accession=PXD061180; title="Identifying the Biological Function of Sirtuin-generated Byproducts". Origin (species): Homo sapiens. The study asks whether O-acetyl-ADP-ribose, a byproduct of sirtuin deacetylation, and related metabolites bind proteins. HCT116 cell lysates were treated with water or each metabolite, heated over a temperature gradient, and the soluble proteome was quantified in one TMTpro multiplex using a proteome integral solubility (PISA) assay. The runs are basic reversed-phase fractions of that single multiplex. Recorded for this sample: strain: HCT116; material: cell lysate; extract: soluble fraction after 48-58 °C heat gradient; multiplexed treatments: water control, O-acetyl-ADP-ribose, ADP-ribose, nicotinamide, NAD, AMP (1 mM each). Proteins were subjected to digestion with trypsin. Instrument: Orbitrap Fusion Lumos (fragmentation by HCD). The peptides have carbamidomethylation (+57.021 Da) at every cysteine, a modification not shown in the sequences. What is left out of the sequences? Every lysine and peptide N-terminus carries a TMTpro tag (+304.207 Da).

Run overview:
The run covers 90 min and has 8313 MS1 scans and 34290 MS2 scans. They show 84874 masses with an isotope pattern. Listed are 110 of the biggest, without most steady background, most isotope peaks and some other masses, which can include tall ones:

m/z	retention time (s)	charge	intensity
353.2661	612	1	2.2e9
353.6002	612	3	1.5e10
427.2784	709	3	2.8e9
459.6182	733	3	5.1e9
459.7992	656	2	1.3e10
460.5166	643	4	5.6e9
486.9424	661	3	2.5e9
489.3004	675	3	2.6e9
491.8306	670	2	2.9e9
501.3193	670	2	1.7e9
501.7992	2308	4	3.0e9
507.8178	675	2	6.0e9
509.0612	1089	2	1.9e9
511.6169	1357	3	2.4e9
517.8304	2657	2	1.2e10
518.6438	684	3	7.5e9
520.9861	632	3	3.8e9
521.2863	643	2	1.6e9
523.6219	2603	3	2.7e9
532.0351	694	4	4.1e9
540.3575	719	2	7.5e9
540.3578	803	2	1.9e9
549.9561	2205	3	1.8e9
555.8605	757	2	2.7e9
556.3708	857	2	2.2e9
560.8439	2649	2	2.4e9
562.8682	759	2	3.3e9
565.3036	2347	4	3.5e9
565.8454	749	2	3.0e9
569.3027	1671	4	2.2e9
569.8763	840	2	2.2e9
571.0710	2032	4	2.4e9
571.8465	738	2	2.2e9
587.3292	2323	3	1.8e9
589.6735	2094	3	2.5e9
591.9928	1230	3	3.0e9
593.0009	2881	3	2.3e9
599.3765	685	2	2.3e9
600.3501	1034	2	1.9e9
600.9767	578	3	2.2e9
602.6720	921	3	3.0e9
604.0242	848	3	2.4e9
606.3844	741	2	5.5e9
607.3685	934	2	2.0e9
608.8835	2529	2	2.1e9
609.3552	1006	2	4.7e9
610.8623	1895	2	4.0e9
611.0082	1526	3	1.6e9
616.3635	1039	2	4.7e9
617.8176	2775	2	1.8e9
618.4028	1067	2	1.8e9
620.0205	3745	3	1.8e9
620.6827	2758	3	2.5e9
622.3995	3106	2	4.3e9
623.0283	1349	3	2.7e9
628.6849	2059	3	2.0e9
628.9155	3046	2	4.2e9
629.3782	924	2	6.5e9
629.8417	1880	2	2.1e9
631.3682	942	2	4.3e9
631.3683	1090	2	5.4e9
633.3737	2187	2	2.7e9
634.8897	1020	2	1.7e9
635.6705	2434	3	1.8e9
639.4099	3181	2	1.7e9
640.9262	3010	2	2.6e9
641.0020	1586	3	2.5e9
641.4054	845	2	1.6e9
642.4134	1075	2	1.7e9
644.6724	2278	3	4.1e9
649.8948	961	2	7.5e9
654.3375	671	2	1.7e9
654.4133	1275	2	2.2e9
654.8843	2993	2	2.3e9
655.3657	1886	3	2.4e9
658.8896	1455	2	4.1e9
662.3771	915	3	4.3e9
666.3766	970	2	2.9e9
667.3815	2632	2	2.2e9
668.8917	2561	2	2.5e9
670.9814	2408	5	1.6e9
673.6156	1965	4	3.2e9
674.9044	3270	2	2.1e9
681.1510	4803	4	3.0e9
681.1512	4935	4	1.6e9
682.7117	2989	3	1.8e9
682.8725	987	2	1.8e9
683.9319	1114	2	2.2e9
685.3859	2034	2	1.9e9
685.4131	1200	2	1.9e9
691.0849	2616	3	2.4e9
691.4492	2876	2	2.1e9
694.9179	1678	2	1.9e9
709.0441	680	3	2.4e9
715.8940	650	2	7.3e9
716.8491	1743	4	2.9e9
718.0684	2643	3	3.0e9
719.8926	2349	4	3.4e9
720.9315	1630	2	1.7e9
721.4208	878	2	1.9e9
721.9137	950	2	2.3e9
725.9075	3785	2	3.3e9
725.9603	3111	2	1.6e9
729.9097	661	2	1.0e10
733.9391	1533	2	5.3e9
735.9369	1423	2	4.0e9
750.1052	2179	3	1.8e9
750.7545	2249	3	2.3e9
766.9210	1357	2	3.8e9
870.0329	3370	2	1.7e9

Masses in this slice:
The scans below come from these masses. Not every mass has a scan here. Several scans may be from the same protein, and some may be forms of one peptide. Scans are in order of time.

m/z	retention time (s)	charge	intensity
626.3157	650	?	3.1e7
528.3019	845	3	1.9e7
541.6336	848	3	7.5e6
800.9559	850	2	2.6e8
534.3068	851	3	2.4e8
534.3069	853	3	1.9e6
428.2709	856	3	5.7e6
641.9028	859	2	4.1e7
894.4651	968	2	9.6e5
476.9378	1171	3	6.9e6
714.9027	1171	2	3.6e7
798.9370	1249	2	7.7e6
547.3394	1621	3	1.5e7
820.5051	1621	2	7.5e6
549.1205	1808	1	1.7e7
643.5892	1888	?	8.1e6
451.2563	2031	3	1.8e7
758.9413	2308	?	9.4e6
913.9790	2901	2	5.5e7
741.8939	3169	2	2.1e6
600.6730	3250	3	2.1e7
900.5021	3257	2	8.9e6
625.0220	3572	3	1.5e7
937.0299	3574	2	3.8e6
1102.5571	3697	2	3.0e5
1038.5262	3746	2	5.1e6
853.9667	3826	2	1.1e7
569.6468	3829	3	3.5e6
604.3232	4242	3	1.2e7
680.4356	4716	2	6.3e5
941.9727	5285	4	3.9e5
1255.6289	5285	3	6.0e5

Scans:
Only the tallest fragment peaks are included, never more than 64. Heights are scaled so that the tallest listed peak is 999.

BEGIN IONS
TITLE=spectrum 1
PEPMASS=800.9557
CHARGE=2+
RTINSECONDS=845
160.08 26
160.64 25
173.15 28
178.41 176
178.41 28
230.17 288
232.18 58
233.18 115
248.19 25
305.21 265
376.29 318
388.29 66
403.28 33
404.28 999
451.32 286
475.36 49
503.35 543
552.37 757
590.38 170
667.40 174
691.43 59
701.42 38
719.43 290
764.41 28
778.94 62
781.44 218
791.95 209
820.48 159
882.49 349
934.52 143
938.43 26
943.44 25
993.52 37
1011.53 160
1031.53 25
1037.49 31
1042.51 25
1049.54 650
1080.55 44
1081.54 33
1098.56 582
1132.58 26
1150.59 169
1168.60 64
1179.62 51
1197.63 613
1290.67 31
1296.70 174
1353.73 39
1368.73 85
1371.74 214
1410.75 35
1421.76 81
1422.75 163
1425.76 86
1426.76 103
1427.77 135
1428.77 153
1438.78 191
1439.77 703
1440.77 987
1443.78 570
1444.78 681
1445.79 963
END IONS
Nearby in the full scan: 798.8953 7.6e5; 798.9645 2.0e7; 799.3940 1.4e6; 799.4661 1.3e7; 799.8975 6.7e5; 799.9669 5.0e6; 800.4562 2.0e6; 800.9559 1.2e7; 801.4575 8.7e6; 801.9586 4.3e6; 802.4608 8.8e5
Rank 1: VVSETNDTK
Reliability: 99%
Also possible: none close
From: Keratin, type I cytoskeletal 18 (KRT18, P05783) (or a close relative)
Annotated peaks: 305.21 [tag ion], 376.29 [a1], 404.28 [b1], 451.32 [y1], 475.36 [a2], 503.35 [b2], 552.37 [y2], 590.38 [b3], 667.40 [y3], 691.43 [a4], 701.42 [b4-H2O], 719.43 [b4], 764.41 [y4-NH3], 781.44 [y4], 791.95 [precursor-H2O^2], 820.48 [b5], 882.49 [y5], 934.52 [b6], 993.52 [y6-H2O], 1011.53 [y6], 1031.53 [b7-H2O], 1049.54 [b7], 1080.55 [y7-H2O], 1081.54 [y7-NH3], 1098.56 [y7], 1132.58 [b8-H2O], 1150.59 [b8], 1179.62 [y8-H2O], 1197.63 [y8]

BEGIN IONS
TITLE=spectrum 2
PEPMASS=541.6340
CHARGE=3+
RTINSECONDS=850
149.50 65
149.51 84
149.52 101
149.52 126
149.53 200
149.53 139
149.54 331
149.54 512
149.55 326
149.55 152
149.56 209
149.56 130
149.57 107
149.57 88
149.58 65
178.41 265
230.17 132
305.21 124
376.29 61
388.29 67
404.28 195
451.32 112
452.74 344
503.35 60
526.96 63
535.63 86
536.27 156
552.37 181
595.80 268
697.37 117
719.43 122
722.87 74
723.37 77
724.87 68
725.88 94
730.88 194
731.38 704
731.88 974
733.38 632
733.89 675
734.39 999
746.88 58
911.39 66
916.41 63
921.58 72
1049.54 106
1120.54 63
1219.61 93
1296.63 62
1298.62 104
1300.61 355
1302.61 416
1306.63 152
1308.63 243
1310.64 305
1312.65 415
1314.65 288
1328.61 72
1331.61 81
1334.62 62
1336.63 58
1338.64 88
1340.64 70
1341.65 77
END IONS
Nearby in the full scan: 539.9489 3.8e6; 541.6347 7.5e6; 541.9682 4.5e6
Rank 1: VVSETNDTK with a sodium ion in place of a proton (+21.982 Da) (unlocalised)
Reliability: 40%
Also possible: none close
From: Keratin, type I cytoskeletal 18 (KRT18, P05783) (or a close relative), if the peptide is right
Annotated peaks: 305.21 [tag ion], 376.29 [a1], 404.28 [b1], 451.32 [y1], 452.74 [y5^2], 503.35 [b2], 535.63 [precursor-H2O^3], 552.37 [y2], 719.43 [b4], 1120.54 [y7], 1219.61 [y8]

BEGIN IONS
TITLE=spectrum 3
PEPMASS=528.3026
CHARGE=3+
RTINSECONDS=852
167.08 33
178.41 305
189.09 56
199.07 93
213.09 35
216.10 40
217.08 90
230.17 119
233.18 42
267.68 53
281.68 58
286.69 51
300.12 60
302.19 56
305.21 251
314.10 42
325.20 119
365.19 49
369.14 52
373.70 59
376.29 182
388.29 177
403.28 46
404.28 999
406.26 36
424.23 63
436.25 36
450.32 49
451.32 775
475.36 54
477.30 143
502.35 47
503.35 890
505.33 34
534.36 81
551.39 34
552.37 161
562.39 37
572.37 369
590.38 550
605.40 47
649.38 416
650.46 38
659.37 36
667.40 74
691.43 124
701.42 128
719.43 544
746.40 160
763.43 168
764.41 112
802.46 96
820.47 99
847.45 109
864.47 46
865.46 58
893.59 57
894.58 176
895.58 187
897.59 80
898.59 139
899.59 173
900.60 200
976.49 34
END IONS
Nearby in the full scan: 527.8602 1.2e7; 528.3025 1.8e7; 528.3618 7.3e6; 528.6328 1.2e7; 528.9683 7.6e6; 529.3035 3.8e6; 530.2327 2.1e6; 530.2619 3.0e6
Rank 1: no reliable match

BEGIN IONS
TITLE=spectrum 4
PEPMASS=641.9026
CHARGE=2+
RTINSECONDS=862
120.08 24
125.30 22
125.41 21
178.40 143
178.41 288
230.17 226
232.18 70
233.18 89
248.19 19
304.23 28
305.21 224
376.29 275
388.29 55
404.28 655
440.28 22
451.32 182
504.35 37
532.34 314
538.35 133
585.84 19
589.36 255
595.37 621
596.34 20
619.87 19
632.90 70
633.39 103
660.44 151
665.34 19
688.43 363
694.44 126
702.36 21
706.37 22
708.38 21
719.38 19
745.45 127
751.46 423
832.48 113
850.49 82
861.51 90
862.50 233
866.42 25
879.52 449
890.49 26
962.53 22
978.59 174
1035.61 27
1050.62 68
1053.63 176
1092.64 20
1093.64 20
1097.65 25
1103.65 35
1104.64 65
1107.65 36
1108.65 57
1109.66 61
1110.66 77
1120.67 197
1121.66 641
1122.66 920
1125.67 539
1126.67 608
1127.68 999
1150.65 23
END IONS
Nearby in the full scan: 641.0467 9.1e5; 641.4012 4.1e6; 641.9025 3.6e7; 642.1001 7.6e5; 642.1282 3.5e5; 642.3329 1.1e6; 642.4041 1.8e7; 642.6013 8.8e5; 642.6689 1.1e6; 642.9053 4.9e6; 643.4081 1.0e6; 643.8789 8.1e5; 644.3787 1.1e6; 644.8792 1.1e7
Rank 1: VQGVGSK
Reliability: 99%
Also possible: none close
From: ADP-ribosylation factor GTPase-activating protein 1 (ARFGAP1, Q8N6T3)
Annotated peaks: 305.21 [tag ion], 376.29 [a1], 404.28 [b1], 451.32 [y1], 504.35 [a2], 532.34 [b2], 538.35 [y2], 589.36 [b3], 595.37 [y3], 632.90 [precursor-H2O^2], 633.39 [precursor-NH3^2], 660.44 [a4], 688.43 [b4], 694.44 [y4], 745.45 [b5], 751.46 [y5], 832.48 [b6], 861.51 [y6-H2O], 862.50 [y6-NH3], 879.52 [y6]

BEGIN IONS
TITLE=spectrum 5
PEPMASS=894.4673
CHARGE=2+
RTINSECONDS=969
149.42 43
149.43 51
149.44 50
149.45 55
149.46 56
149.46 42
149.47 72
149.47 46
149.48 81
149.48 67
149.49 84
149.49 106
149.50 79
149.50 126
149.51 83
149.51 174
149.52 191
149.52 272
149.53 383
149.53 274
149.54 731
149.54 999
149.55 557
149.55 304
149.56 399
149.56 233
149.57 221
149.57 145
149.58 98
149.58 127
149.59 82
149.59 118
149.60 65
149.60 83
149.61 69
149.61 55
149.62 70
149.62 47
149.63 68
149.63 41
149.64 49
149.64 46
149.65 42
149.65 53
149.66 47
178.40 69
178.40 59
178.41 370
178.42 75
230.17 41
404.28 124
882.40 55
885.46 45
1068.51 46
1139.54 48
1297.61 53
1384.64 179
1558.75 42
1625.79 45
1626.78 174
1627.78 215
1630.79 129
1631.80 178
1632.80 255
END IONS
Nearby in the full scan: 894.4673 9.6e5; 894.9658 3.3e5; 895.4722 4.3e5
Rank 1: VSSAASVYAGAGGSGSR
Reliability: 70%
Also possible: none close
From: Keratin, type I cytoskeletal 18 (KRT18, P05783) (or a close relative), if the peptide is right
Annotated peaks: 404.28 [b1], 882.40 [y10], 885.46 [precursor-H2O^2], 1068.51 [y12], 1139.54 [y13], 1297.61 [y15], 1384.64 [y16]

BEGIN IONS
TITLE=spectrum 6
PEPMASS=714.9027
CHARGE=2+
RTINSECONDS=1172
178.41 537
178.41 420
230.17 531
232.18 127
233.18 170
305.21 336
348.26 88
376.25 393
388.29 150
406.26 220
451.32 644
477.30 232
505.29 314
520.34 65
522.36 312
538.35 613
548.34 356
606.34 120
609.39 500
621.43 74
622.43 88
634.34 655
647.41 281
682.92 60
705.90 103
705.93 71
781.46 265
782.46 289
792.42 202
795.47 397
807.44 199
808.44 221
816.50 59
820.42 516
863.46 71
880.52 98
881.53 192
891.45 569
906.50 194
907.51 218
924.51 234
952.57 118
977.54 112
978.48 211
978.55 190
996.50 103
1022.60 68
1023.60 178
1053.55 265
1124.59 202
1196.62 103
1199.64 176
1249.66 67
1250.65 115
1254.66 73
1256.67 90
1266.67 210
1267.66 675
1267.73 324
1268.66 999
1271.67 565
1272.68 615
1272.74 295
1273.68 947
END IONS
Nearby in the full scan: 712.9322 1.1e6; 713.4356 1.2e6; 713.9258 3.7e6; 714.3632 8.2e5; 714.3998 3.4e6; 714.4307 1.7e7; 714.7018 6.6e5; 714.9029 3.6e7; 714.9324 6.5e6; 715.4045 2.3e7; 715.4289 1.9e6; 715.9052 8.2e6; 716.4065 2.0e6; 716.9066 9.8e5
Rank 1: AEEWASK
Reliability: 99%
Also possible: none close
From: Probable E3 ubiquitin-protein ligase IRF2BPL (IRF2BPL, Q9H1B7)
Annotated peaks: 305.21 [tag ion], 348.26 [a1], 376.25 [b1], 451.32 [y1], 477.30 [a2], 505.29 [b2], 520.34 [y2-H2O], 538.35 [y2], 606.34 [a3], 609.39 [y3], 634.34 [b3], 705.90 [precursor-H2O^2], 792.42 [a4], 795.47 [y4], 820.42 [b4], 863.46 [a5], 891.45 [b5], 906.50 [y5-H2O], 907.51 [y5-H2O M+1], 924.51 [y5], 978.48 [b6], 1053.55 [y6]

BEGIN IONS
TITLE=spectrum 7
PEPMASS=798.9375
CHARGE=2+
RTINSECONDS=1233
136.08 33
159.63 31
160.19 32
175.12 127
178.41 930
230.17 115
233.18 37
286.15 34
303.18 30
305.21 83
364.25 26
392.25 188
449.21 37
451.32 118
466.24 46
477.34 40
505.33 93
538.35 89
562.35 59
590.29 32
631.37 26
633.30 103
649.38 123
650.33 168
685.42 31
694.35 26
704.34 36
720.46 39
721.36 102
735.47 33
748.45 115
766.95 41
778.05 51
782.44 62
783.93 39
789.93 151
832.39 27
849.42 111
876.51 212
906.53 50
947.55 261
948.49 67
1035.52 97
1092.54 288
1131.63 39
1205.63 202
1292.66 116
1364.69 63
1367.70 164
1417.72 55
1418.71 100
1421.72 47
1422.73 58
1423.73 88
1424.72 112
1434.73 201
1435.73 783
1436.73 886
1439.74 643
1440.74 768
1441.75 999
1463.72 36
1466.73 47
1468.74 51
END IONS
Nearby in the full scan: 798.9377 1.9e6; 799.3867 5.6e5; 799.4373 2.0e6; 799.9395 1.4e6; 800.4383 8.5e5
Rank 1: SLGSVQAPSYGAR
Reliability: 99%
Also possible: none close
From: Keratin, type I cytoskeletal 18 (KRT18, P05783) (or a close relative)
Annotated peaks: 136.08 [immonium Y], 175.12 [y1], 286.15 [y3-NH3], 303.18 [y3], 305.21 [tag ion], 364.25 [a1], 392.25 [b1], 449.21 [y4-NH3], 466.24 [y4], 477.34 [a2], 505.33 [b2], 562.35 [b3], 631.37 [b4-H2O], 633.30 [y6-NH3], 649.38 [b4], 650.33 [y6], 704.34 [y7-NH3], 720.46 [a5], 721.36 [y7], 748.45 [b5], 789.93 [precursor-H2O^2], 832.39 [y8-NH3], 849.42 [y8], 876.51 [b6], 947.55 [b7], 948.49 [y9], 1035.52 [y10], 1092.54 [y11], 1131.63 [b9], 1205.63 [y12]

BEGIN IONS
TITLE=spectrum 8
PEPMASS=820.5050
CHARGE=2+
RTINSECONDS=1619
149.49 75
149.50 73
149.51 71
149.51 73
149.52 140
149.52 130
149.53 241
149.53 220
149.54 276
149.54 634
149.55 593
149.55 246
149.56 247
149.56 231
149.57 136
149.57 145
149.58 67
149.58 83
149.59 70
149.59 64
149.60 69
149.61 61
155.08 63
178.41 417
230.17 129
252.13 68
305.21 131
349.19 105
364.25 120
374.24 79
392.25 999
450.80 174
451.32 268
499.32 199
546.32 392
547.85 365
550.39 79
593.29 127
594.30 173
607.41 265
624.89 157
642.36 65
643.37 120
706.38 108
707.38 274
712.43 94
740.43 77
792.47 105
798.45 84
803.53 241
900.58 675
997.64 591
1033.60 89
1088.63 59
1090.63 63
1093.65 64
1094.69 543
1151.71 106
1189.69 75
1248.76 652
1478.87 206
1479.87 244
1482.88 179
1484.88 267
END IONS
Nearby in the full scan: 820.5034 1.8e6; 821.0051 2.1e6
Rank 1: SPGPPPPVGVK
Reliability: 99%
Also possible: none close
From: Probable E3 ubiquitin-protein ligase IRF2BPL (IRF2BPL, Q9H1B7)
Annotated peaks: 155.08 [PG internal], 252.13 [PGP internal], 305.21 [tag ion], 349.19 [PGPP internal], 364.25 [a1], 392.25 [b1], 450.80 [y6^2], 451.32 [y1], 499.32 [y7^2], 546.32 [b3], 547.85 [y8^2], 550.39 [y2], 607.41 [y3], 624.89 [y10^2], 643.37 [b4], 740.43 [b5], 803.53 [y5], 900.58 [y6], 997.64 [y7], 1033.60 [b8], 1090.63 [b9], 1094.69 [y8], 1151.71 [y9], 1189.69 [b10], 1248.76 [y10]

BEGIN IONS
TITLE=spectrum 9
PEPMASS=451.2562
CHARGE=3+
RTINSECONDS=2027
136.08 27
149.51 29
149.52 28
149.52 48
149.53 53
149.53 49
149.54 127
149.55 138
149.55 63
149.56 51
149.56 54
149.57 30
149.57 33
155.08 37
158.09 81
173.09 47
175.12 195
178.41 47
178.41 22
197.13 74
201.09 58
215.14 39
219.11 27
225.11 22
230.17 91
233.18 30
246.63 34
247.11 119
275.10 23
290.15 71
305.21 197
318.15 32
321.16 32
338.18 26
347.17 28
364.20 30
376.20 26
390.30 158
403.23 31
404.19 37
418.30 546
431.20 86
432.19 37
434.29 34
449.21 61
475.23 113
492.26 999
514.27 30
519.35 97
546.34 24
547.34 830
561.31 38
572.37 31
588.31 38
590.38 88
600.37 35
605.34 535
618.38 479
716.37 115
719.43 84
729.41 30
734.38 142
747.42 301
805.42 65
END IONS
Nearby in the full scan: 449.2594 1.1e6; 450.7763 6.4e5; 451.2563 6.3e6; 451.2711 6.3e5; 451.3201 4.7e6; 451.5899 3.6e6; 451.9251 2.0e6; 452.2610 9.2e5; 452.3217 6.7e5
Rank 1: LEAEIAT[Dehydrated]YR
Reliability: 90%
Also possible: none close
From: Keratin, type I cytoskeletal 18 (KRT18, P05783) (or a close relative)
Annotated peaks: 136.08 [immonium Y], 155.08 [AT[Dehydrated] internal], 158.09 [y1-NH3], 173.09 [EA-CO internal], 175.12 [y1], 201.09 [EA internal], 219.11 [T[Dehydrated]Y-CO internal], 246.63 [y4^2], 247.11 [T[Dehydrated]Y internal], 305.21 [tag ion], 318.15 [AT[Dehydrated]Y internal], 321.16 [y2-NH3], 338.18 [y2], 390.30 [a1], 404.19 [y3-NH3], 418.30 [b1], 475.23 [y4-NH3], 492.26 [y4], 519.35 [a2], 547.34 [b2], 588.31 [y5-NH3], 590.38 [a3], 600.37 [b3-H2O], 605.34 [y5], 618.38 [b3], 716.37 [y6-H2O], 719.43 [a4], 729.41 [b4-H2O], 734.38 [y6], 747.42 [b4], 805.42 [y7]

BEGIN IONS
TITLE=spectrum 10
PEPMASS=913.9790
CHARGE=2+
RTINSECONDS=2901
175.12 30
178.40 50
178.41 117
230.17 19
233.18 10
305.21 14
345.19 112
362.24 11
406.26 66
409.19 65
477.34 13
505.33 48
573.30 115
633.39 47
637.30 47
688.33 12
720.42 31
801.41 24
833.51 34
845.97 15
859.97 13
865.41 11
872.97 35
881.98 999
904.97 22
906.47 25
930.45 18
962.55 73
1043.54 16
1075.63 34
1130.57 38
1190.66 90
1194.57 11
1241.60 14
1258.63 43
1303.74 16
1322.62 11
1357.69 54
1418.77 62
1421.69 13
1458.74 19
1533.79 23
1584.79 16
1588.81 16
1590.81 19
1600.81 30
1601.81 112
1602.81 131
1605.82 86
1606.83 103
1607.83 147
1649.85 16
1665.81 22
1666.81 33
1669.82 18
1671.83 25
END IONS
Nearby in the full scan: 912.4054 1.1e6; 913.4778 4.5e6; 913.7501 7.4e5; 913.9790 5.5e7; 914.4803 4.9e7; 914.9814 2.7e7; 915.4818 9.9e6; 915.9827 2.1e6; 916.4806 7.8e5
Rank 1: TVQSLEIDLDSM[Oxidation]R
Reliability: 99%
Also possible: none close
From: Keratin, type I cytoskeletal 18 (KRT18, P05783) (or a close relative)
Annotated peaks: 175.12 [y1], 305.21 [tag ion], 345.19 [y3-CH4SO], 406.26 [b1], 409.19 [y3], 477.34 [a2], 505.33 [b2], 573.30 [y5-CH4SO], 633.39 [b3], 637.30 [y5], 688.33 [y6-CH4SO], 720.42 [b4], 801.41 [y7-CH4SO], 833.51 [b5], 865.41 [y7], 881.98 [precursor-CH4SO^2], 904.97 [precursor-H2O^2], 930.45 [y8-CH4SO], 962.55 [b6], 1043.54 [y9-CH4SO], 1075.63 [b7], 1130.57 [y10-CH4SO], 1190.66 [b8], 1194.57 [y10], 1258.63 [y11-CH4SO], 1303.74 [b9], 1322.62 [y11], 1357.69 [y12-CH4SO], 1418.77 [b10], 1421.69 [y12]

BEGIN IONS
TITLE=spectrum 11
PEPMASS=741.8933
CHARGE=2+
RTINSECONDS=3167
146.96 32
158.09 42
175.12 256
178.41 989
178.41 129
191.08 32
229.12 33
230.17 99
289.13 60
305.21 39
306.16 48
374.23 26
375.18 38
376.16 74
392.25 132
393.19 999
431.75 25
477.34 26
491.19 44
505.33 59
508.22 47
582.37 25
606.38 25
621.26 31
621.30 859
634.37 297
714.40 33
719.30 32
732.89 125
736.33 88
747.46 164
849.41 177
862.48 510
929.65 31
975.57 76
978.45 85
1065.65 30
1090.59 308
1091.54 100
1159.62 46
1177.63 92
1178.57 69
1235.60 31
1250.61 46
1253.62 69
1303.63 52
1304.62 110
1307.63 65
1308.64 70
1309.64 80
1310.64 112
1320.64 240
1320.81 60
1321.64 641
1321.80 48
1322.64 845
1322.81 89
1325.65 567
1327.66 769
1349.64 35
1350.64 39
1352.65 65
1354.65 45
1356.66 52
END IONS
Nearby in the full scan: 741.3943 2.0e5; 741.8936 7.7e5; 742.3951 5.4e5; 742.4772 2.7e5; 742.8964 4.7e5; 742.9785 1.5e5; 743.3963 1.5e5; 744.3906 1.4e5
Rank 1: SLEIDLDSMR
Reliability: 99%
Also possible: none close
From: Keratin, type I cytoskeletal 18 (KRT18, P05783) (or a close relative)
Annotated peaks: 158.09 [y1-NH3], 175.12 [y1], 229.12 [ID internal], 289.13 [y2-NH3], 305.21 [tag ion], 306.16 [y2], 375.18 [y3-H2O], 376.16 [y3-NH3], 392.25 [b1], 393.19 [y3], 477.34 [a2], 491.19 [y4-NH3], 505.33 [b2], 508.22 [y4], 606.38 [a3], 621.30 [y5], 634.37 [b3], 719.30 [y6-NH3], 732.89 [precursor-H2O^2], 736.33 [y6], 747.46 [b4], 849.41 [y7], 862.48 [b5], 975.57 [b6], 978.45 [y8], 1090.59 [b7], 1091.54 [y9], 1159.62 [b8-H2O], 1177.63 [b8]

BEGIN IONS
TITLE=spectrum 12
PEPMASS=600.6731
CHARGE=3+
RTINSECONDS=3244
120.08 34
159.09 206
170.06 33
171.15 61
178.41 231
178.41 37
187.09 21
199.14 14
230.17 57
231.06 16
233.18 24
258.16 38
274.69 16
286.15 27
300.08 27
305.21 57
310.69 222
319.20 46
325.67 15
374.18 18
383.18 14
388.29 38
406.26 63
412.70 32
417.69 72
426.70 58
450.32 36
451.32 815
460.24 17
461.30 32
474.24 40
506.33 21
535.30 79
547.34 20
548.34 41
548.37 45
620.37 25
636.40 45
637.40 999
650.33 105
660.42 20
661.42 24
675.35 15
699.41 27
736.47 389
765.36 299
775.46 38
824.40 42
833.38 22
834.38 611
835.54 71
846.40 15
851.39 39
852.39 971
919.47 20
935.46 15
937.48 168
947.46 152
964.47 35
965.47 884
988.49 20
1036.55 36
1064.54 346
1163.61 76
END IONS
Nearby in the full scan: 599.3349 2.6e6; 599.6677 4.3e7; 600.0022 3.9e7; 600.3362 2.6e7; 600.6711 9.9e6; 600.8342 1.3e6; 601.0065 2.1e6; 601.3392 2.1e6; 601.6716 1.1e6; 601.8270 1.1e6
Rank 1: TEDDSLVVWK
Reliability: 99%
Also possible: none close
From: Serine/threonine-protein kinase Nek9 (NEK9, Q8TD19)
Annotated peaks: 159.09 [immonium W], 171.15 [VV-CO internal], 199.14 [VV internal], 231.06 [DD internal], 258.16 [VW-CO internal], 286.15 [VW internal], 305.21 [tag ion], 310.69 [y2-NH3^2], 319.20 [y2^2], 406.26 [b1], 451.32 [y1], 535.30 [b2], 620.37 [y2-NH3], 637.40 [y2], 650.33 [b3], 736.47 [y3], 765.36 [b4], 824.40 [a5], 834.38 [b5-H2O], 835.54 [y4], 852.39 [b5], 937.48 [a6], 947.46 [b6-H2O], 965.47 [b6], 1036.55 [a7], 1064.54 [b7], 1163.61 [b8]

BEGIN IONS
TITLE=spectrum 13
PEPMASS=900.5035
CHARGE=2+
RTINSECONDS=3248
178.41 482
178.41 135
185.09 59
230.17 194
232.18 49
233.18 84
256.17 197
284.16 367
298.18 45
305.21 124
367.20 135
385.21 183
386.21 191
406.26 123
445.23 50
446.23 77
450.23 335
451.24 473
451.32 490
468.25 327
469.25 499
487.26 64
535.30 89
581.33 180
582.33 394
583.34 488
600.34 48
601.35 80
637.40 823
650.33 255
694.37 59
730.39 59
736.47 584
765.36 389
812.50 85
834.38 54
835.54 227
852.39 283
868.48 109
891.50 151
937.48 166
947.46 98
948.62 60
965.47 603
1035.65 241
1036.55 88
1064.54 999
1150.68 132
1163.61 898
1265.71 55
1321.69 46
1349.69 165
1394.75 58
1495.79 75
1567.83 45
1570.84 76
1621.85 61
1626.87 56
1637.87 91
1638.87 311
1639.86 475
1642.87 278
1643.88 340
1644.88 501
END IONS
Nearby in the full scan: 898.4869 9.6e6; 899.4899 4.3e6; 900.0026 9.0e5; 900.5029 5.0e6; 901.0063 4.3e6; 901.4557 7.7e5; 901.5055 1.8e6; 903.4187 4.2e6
Same neutral mass as scan 12, at another charge and at about the same time. The peaks in common include that scan's b5, b6, b7, b8, y1, y2, y3 and y4.
Rank 1: TEDDSLVVWK
Reliability: 99%
Also possible: none close
From: Serine/threonine-protein kinase Nek9 (NEK9, Q8TD19)
Annotated peaks: 305.21 [tag ion], 406.26 [b1], 451.32 [y1], 535.30 [b2], 637.40 [y2], 650.33 [b3], 736.47 [y3], 765.36 [b4], 834.38 [b5-H2O], 835.54 [y4], 852.39 [b5], 891.50 [precursor-H2O^2], 937.48 [a6], 947.46 [b6-H2O], 948.62 [y5], 965.47 [b6], 1035.65 [y6], 1036.55 [a7], 1064.54 [b7], 1150.68 [y7], 1163.61 [b8], 1265.71 [y8], 1321.69 [a9], 1349.69 [b9], 1394.75 [y9]

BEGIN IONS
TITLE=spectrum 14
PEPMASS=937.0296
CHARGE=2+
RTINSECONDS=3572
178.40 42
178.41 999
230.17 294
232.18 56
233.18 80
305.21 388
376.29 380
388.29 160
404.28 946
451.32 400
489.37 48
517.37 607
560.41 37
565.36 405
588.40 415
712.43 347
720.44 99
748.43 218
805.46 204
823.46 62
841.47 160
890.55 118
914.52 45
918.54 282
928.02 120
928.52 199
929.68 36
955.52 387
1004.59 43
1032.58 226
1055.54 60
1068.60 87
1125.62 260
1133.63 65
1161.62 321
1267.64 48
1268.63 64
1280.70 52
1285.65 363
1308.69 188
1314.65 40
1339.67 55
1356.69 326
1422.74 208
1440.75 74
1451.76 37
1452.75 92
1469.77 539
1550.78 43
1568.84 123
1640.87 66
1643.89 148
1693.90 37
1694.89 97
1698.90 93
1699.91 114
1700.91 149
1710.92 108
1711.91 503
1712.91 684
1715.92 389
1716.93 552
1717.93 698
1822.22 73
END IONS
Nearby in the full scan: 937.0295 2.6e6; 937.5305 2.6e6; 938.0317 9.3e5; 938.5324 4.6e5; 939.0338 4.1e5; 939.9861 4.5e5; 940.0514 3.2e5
Rank 1: VLACGLNEFNK
Reliability: 99%
Also possible: none close
From: Serine/threonine-protein kinase Nek9 (NEK9, Q8TD19)
Annotated peaks: 305.21 [tag ion], 376.29 [a1], 404.28 [b1], 451.32 [y1], 489.37 [a2], 517.37 [b2], 560.41 [a3], 565.36 [y2], 588.40 [b3], 712.43 [y3], 720.44 [a4], 748.43 [b4], 805.46 [b5], 823.46 [y4-H2O], 841.47 [y4], 890.55 [a6], 918.54 [b6], 928.02 [precursor-H2O^2], 928.52 [precursor-NH3^2], 955.52 [y5], 1004.59 [a7], 1032.58 [b7], 1068.60 [y6], 1125.62 [y7], 1133.63 [a8], 1161.62 [b8], 1267.64 [y8-H2O], 1268.63 [y8-NH3], 1280.70 [a9], 1285.65 [y8], 1308.69 [b9], 1339.67 [y9-NH3], 1356.69 [y9], 1422.74 [b10], 1451.76 [y10-H2O], 1452.75 [y10-NH3], 1469.77 [y10]

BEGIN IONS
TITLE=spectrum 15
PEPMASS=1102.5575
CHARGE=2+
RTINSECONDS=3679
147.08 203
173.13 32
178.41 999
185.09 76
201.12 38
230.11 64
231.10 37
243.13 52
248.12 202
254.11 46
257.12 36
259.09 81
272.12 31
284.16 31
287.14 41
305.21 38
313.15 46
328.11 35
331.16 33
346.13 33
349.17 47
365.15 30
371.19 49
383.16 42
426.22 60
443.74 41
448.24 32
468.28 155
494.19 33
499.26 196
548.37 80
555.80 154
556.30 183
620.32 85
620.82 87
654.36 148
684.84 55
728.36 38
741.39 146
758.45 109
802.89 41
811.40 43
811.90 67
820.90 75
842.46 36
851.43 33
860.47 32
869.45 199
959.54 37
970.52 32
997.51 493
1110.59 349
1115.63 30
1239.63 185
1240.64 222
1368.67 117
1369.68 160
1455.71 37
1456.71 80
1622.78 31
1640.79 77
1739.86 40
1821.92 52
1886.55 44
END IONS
Rank 1: YWSQQIEESTTVVTTQ
Reliability: 99%
Also possible: none close
From: Keratin, type I cytoskeletal 18 (KRT18, P05783) (or a close relative)
Annotated peaks: 147.08 [y1], 173.13 [TV-CO internal], 201.12 [TV internal], 230.11 [y2-H2O], 231.10 [y2-NH3], 243.13 [IE internal], 248.12 [y2], 257.12 [QQ internal], 259.09 [EE internal], 305.21 [tag ion], 328.11 [EES-H2O internal], 331.16 [y3-H2O], 346.13 [EES internal], 349.17 [y3], 371.19 [QIE internal], 448.24 [y4], 468.28 [b1], 654.36 [b2], 741.39 [b3], 851.43 [b4-H2O], 869.45 [b4], 997.51 [b5], 1110.59 [b6], 1239.63 [b7], 1240.64 [b7 M+1], 1368.67 [b8], 1369.68 [b8 M+1], 1455.71 [b9], 1739.86 [b12-NH3]

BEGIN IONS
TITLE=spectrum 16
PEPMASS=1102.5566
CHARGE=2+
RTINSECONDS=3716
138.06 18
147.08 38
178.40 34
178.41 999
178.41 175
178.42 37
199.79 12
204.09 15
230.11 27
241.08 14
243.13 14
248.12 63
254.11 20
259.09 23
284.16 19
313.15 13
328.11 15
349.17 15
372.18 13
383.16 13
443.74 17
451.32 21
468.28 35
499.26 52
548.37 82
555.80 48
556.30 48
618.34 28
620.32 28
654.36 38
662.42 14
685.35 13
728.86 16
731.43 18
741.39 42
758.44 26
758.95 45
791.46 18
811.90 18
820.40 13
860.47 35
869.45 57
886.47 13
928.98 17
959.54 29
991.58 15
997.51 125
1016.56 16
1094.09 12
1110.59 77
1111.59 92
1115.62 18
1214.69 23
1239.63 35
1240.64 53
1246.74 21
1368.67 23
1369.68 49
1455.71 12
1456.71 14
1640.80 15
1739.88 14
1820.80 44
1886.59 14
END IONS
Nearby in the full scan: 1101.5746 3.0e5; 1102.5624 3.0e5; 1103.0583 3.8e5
Same precursor as scan 15. The peaks in common include that scan's b5, b6, b7, b8, b9, y1, y2 and y3.
Rank 1: YWSQQIEESTTVVTTQ
Reliability: 99%
Also possible: none close
From: Keratin, type I cytoskeletal 18 (KRT18, P05783) (or a close relative)
Annotated peaks: 147.08 [y1], 230.11 [y2-H2O], 248.12 [y2], 349.17 [y3], 372.18 [IEE internal], 468.28 [b1], 654.36 [b2], 741.39 [b3], 869.45 [b4], 997.51 [b5], 1110.59 [b6], 1111.59 [b6 M+1], 1239.63 [b7], 1368.67 [b8], 1455.71 [b9], 1456.71 [b9 M+1]

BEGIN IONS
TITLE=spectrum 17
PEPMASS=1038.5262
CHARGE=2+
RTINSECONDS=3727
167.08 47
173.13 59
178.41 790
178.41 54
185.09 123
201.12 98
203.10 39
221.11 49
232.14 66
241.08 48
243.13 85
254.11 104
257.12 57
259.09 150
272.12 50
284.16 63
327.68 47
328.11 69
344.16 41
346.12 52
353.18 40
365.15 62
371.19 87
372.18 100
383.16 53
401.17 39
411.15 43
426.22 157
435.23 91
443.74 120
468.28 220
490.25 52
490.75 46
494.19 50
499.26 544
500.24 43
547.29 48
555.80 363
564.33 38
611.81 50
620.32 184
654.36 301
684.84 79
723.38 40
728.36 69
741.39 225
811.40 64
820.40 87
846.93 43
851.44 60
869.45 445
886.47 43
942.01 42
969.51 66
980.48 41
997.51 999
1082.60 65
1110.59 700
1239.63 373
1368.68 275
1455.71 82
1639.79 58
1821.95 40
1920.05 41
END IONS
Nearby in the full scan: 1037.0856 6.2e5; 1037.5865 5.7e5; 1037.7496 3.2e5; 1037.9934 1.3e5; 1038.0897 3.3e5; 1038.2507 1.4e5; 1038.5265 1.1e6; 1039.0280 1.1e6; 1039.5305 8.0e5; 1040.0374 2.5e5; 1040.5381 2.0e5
Against scan 16, this peptide measures about 128.06 Da lighter. Recurring here: scan 16's b2, b3, b4, b5, b6, b7, b8 and b9. Moved by the same mass: that scan's y3 to 221.11 (y2 here).
Rank 1: YWSQQIEESTTVVTT
Reliability: 99%
Also possible: none close
From: Keratin, type I cytoskeletal 18 (KRT18, P05783) (or a close relative)
Annotated peaks: 173.13 [TV-CO internal], 201.12 [TV internal], 203.10 [y2-H2O], 221.11 [y2], 241.08 [EE-H2O internal], 243.13 [IE internal], 257.12 [QQ internal], 259.09 [EE internal], 328.11 [EES-H2O internal], 344.16 [SQQ internal], 346.12 [EES internal], 353.18 [QIE-H2O internal], 371.19 [QIE internal], 372.18 [IEE internal], 468.28 [b1], 500.24 [QIEE internal], 654.36 [b2], 723.38 [b3-H2O], 741.39 [b3], 851.44 [b4-H2O], 869.45 [b4], 969.51 [a5], 980.48 [b5-NH3], 997.51 [b5], 1082.60 [a6], 1110.59 [b6], 1239.63 [b7], 1368.68 [b8], 1455.71 [b9], 1639.79 [b11-H2O]

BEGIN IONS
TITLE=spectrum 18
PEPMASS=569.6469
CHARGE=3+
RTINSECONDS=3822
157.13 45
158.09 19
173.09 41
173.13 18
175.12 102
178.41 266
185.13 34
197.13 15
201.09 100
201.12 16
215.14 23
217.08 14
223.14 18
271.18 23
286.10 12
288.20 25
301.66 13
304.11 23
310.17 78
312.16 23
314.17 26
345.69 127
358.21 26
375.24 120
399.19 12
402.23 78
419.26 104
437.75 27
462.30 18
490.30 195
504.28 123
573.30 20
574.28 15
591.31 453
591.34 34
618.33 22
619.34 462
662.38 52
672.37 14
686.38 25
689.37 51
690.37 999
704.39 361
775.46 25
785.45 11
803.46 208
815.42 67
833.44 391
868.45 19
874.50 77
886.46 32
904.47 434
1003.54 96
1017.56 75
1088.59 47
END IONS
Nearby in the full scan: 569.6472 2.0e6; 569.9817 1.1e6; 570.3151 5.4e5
Rank 1: NAEALAELSESLR
Reliability: 99%
Also possible: none close
From: Probable E3 ubiquitin-protein ligase IRF2BPL (IRF2BPL, Q9H1B7)
Annotated peaks: 157.13 [AL-CO internal], 158.09 [y1-NH3], 173.09 [AE-CO internal], 173.13 [LS-CO internal], 175.12 [y1], 185.13 [AL internal], 201.09 [AE internal], 201.12 [LS internal], 217.08 [SE internal], 271.18 [y2-NH3], 286.10 [SES-H2O internal], 288.20 [y2], 304.11 [SES internal], 314.17 [EAL internal], 358.21 [y3-NH3], 375.24 [y3], 419.26 [b1], 462.30 [a2], 490.30 [b2], 504.28 [y4], 573.30 [y5-H2O], 574.28 [y5-NH3], 591.31 [y5], 591.34 [a3], 619.34 [b3], 662.38 [a4], 672.37 [b4-H2O], 686.38 [y6-H2O], 690.37 [b4], 704.39 [y6], 775.46 [a5], 785.45 [b5-H2O], 803.46 [b5], 815.42 [y7-H2O], 833.44 [y7], 874.50 [b6], 886.46 [y8-H2O], 904.47 [y8], 1003.54 [b7], 1017.56 [y9], 1088.59 [y10]

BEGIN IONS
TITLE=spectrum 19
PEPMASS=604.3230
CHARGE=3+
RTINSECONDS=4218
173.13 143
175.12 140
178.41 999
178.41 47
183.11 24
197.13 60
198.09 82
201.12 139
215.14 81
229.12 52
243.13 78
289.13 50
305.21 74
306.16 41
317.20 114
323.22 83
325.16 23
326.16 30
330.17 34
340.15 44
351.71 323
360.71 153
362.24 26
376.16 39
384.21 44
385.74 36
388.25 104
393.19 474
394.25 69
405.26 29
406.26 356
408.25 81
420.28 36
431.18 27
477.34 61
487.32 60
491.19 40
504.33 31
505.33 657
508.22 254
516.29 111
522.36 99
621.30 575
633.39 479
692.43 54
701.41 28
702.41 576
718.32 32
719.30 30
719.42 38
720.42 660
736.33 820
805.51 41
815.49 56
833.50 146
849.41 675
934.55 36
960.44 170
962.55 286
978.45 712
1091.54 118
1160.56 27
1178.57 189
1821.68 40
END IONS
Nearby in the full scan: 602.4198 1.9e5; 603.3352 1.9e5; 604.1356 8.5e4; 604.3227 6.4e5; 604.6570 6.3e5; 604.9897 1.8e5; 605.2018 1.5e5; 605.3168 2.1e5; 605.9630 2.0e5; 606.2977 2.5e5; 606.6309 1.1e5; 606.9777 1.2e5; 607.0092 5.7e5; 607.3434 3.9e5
Compared with scan 10, this peptide measures about 16.00 Da lighter. Recurring here: scan 10's b1, b2, b3, b4, b5, b6 and y1. Moved by the same mass: that scan's y3 to 393.19, y5 to 621.30, y7 to 849.41, y10 to 1178.57.
Rank 1: TVQSLEIDLDSMR
Reliability: 99%
Also possible: none close
From: Keratin, type I cytoskeletal 18 (KRT18, P05783) (or a close relative)
Annotated peaks: 173.13 [SL-CO internal], 175.12 [y1], 183.11 [SL-H2O internal], 201.12 [SL internal], 215.14 [LE-CO internal], 229.12 [ID internal], 243.13 [LE internal], 289.13 [y2-NH3], 305.21 [tag ion], 306.16 [y2], 330.17 [SLE internal], 376.16 [y3-NH3], 393.19 [y3], 406.26 [b1], 431.18 [DLDS internal], 477.34 [a2], 487.32 [b2-H2O], 491.19 [y4-NH3], 505.33 [b2], 508.22 [y4], 621.30 [y5], 633.39 [b3], 692.43 [a4], 702.41 [b4-H2O], 718.32 [y6-H2O], 719.30 [y6-NH3], 720.42 [b4], 736.33 [y6], 805.51 [a5], 815.49 [b5-H2O], 833.50 [b5], 849.41 [y7], 934.55 [a6], 960.44 [y8-H2O], 962.55 [b6], 978.45 [y8], 1091.54 [y9], 1160.56 [y10-H2O], 1178.57 [y10]

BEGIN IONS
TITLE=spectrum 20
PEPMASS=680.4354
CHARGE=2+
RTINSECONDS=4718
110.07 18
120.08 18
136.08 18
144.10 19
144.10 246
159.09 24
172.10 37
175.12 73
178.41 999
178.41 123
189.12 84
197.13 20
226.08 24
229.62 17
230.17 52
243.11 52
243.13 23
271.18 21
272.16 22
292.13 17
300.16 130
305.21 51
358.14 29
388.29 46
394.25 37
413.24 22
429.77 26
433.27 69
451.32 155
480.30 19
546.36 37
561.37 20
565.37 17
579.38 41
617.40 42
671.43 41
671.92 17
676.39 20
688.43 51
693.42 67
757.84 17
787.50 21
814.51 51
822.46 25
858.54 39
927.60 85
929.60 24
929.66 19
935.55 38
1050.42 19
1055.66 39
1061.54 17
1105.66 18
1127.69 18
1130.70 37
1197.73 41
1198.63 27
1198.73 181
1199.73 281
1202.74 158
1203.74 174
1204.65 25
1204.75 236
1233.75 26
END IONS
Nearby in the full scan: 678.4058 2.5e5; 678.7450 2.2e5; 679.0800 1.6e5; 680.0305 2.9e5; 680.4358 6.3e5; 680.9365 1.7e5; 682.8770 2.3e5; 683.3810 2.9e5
Rank 1: QLAAVATLLR
Reliability: 90%
Also possible: none close
From: E3 ubiquitin-protein ligase TRIM7 (TRIM7, Q9C029)
Annotated peaks: 175.12 [y1], 271.18 [y2-NH3], 305.21 [tag ion], 433.27 [b1], 546.36 [b2], 617.40 [b3], 671.43 [precursor-H2O^2], 671.92 [precursor-NH3^2], 688.43 [b4], 787.50 [b5], 814.51 [y8], 858.54 [b6], 927.60 [y9]

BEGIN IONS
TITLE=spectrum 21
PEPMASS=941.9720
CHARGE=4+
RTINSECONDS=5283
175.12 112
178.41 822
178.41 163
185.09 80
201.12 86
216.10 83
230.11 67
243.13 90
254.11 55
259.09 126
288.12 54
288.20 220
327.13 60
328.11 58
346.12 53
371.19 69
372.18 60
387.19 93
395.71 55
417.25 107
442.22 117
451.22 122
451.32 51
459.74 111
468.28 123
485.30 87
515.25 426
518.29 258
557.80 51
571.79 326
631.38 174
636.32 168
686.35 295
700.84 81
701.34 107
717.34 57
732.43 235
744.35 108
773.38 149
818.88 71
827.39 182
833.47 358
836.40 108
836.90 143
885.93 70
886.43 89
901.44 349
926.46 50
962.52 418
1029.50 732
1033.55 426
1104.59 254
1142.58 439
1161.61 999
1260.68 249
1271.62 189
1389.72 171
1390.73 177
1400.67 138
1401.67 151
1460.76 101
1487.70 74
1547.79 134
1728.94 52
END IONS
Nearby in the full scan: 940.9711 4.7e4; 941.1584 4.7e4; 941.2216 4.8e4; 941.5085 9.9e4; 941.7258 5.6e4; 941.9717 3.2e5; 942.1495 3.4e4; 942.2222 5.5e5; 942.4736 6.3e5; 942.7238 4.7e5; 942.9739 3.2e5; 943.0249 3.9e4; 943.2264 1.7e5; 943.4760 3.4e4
Rank 1: YW[Dioxidation]SQQIEESTTVVTTQSAEVGAAETTLTELR
Reliability: 90%
Also possible: none close
From: Keratin, type I cytoskeletal 18 (KRT18, P05783) (or a close relative)
Annotated peaks: 175.12 [y1], 201.12 [TV internal], 216.10 [SQ internal], 230.11 [TQ internal], 243.13 [IE internal], 259.09 [EE internal], 288.12 [SAE internal], 288.20 [y2], 328.11 [EES-H2O internal], 346.12 [EES internal], 371.19 [QIE internal], 372.18 [IEE internal], 417.25 [y3], 468.28 [b1], 518.29 [y4], 631.38 [y5], 686.35 [b2], 732.43 [y6], 773.38 [b3], 833.47 [y7], 901.44 [b4], 962.52 [y8], 1029.50 [b5], 1033.55 [y9], 1104.59 [y10], 1142.58 [b6], 1161.61 [y11], 1260.68 [y12], 1271.62 [b7], 1389.72 [y13], 1390.73 [y13 M+1], 1400.67 [b8], 1401.67 [b8 M+1], 1460.76 [y14], 1487.70 [b9], 1547.79 [y15]

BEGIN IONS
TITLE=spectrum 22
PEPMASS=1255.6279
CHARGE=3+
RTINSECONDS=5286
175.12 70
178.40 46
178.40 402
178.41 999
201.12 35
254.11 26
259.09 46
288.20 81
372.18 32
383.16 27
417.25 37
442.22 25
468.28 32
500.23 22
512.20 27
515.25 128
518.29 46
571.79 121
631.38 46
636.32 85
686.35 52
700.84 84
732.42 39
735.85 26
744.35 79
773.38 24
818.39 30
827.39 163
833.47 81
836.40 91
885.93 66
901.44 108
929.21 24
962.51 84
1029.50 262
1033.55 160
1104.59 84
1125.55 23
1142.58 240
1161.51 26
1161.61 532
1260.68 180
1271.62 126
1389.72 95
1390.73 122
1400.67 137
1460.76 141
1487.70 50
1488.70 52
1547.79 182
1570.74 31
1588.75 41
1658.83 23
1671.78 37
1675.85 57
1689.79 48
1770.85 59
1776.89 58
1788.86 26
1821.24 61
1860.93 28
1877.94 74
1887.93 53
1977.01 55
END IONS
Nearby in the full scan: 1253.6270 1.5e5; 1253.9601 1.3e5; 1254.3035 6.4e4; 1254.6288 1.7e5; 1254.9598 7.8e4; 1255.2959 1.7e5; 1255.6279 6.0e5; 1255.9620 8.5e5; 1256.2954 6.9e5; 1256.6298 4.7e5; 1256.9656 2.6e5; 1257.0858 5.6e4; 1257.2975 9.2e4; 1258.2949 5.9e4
The same neutral mass as scan 21, at another charge and at about the same time. Shared peaks include scan 21's y8, y9, y10, y11, y12, y13, y14 and y15.
Rank 1: YW[Dioxidation]SQQIEESTTVVTTQSAEVGAAETTLTELR
Reliability: 90%
Also possible: none close
From: Keratin, type I cytoskeletal 18 (KRT18, P05783) (or a close relative)
Annotated peaks: 175.12 [y1], 201.12 [TV internal], 259.09 [EE internal], 288.20 [y2], 372.18 [IEE internal], 417.25 [y3], 468.28 [b1], 500.23 [QIEE internal], 518.29 [y4], 631.38 [y5], 686.35 [b2], 732.42 [y6], 773.38 [b3], 833.47 [y7], 901.44 [b4], 962.51 [y8], 1029.50 [b5], 1033.55 [y9], 1104.59 [y10], 1125.55 [b6-NH3], 1142.58 [b6], 1161.61 [y11], 1260.68 [y12], 1271.62 [b7], 1389.72 [y13], 1390.73 [y13 M+1], 1400.67 [b8], 1460.76 [y14], 1487.70 [b9], 1488.70 [b9 M+1], 1547.79 [y15], 1570.74 [b10-H2O], 1588.75 [b10], 1658.83 [y16-NH3], 1671.78 [b11-H2O], 1675.85 [y16], 1689.79 [b11], 1770.85 [b12-H2O], 1776.89 [y17], 1788.86 [b12], 1860.93 [y18-NH3], 1877.94 [y18], 1887.93 [b13], 1977.01 [y19]

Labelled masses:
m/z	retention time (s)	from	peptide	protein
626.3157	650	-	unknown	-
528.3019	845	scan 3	unknown	-
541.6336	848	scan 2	VVSETNDTK, carrying a sodium ion in place of a proton (+21.982 Da) at an undetermined site (only a guess)	KRT18 (or a close relative), if the peptide is right
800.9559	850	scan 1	VVSETNDTK	KRT18 (or a close relative)
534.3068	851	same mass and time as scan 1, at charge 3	VVSETNDTK	KRT18 (or a close relative)
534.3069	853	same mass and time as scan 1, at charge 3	VVSETNDTK	KRT18 (or a close relative)
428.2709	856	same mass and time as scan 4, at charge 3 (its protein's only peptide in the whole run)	VQGVGSK	ARFGAP1 (rests on one peptide)
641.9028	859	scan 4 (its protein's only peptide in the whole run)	VQGVGSK	ARFGAP1 (rests on one peptide)
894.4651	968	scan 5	VSSAASVYAGAGGSGSR (uncertain)	KRT18 (or a close relative), if the peptide is right
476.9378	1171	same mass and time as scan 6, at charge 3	AEEWASK	IRF2BPL
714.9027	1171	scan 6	AEEWASK	IRF2BPL
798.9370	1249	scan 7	SLGSVQAPSYGAR	KRT18 (or a close relative)
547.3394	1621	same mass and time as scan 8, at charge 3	SPGPPPPVGVK	IRF2BPL
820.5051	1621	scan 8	SPGPPPPVGVK	IRF2BPL
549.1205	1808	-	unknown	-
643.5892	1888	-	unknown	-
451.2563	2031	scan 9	LEAEIAT[Dehydrated]YR	KRT18 (or a close relative)
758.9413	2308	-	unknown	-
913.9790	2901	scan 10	TVQSLEIDLDSM[Oxidation]R	KRT18 (or a close relative)
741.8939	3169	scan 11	SLEIDLDSMR	KRT18 (or a close relative)
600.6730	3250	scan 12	TEDDSLVVWK	NEK9
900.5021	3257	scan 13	TEDDSLVVWK	NEK9
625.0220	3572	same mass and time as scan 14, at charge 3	VLACGLNEFNK	NEK9
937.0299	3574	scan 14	VLACGLNEFNK	NEK9
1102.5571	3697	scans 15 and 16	YWSQQIEESTTVVTTQ	KRT18 (or a close relative)
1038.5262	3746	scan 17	YWSQQIEESTTVVTT	KRT18 (or a close relative)
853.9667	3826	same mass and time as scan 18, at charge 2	NAEALAELSESLR	IRF2BPL
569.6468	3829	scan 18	NAEALAELSESLR	IRF2BPL
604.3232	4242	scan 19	TVQSLEIDLDSMR	KRT18 (or a close relative)
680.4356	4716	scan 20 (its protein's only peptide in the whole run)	QLAAVATLLR	TRIM7 (rests on one peptide)
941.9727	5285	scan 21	YW[Dioxidation]SQQIEESTTVVTTQSAEVGAAETTLTELR	KRT18 (or a close relative)
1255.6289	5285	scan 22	YW[Dioxidation]SQQIEESTTVVTTQSAEVGAAETTLTELR	KRT18 (or a close relative)

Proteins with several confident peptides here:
- Scans 1, 7, 9, 10, 11, 15, 16, 17, 19, 21 and 22: 8 peptides of Keratin, type I cytoskeletal 18 (KRT18, P05783). These scans cover residues 15-27, 270-300, 302-314, 373-381 and 418-426 of its 430 residues. Scans 2 and 5 may belong here too.
- Scans 6, 8 and 18: 3 peptides of Probable E3 ubiquitin-protein ligase IRF2BPL (IRF2BPL, Q9H1B7). These scans cover residues 69-79, 350-362 and 365-371 of its 796 residues.
- Scans 12, 13 and 14: 2 peptides of Serine/threonine-protein kinase Nek9 (NEK9, Q8TD19). These scans cover residues 72-81 and 553-563 of its 979 residues.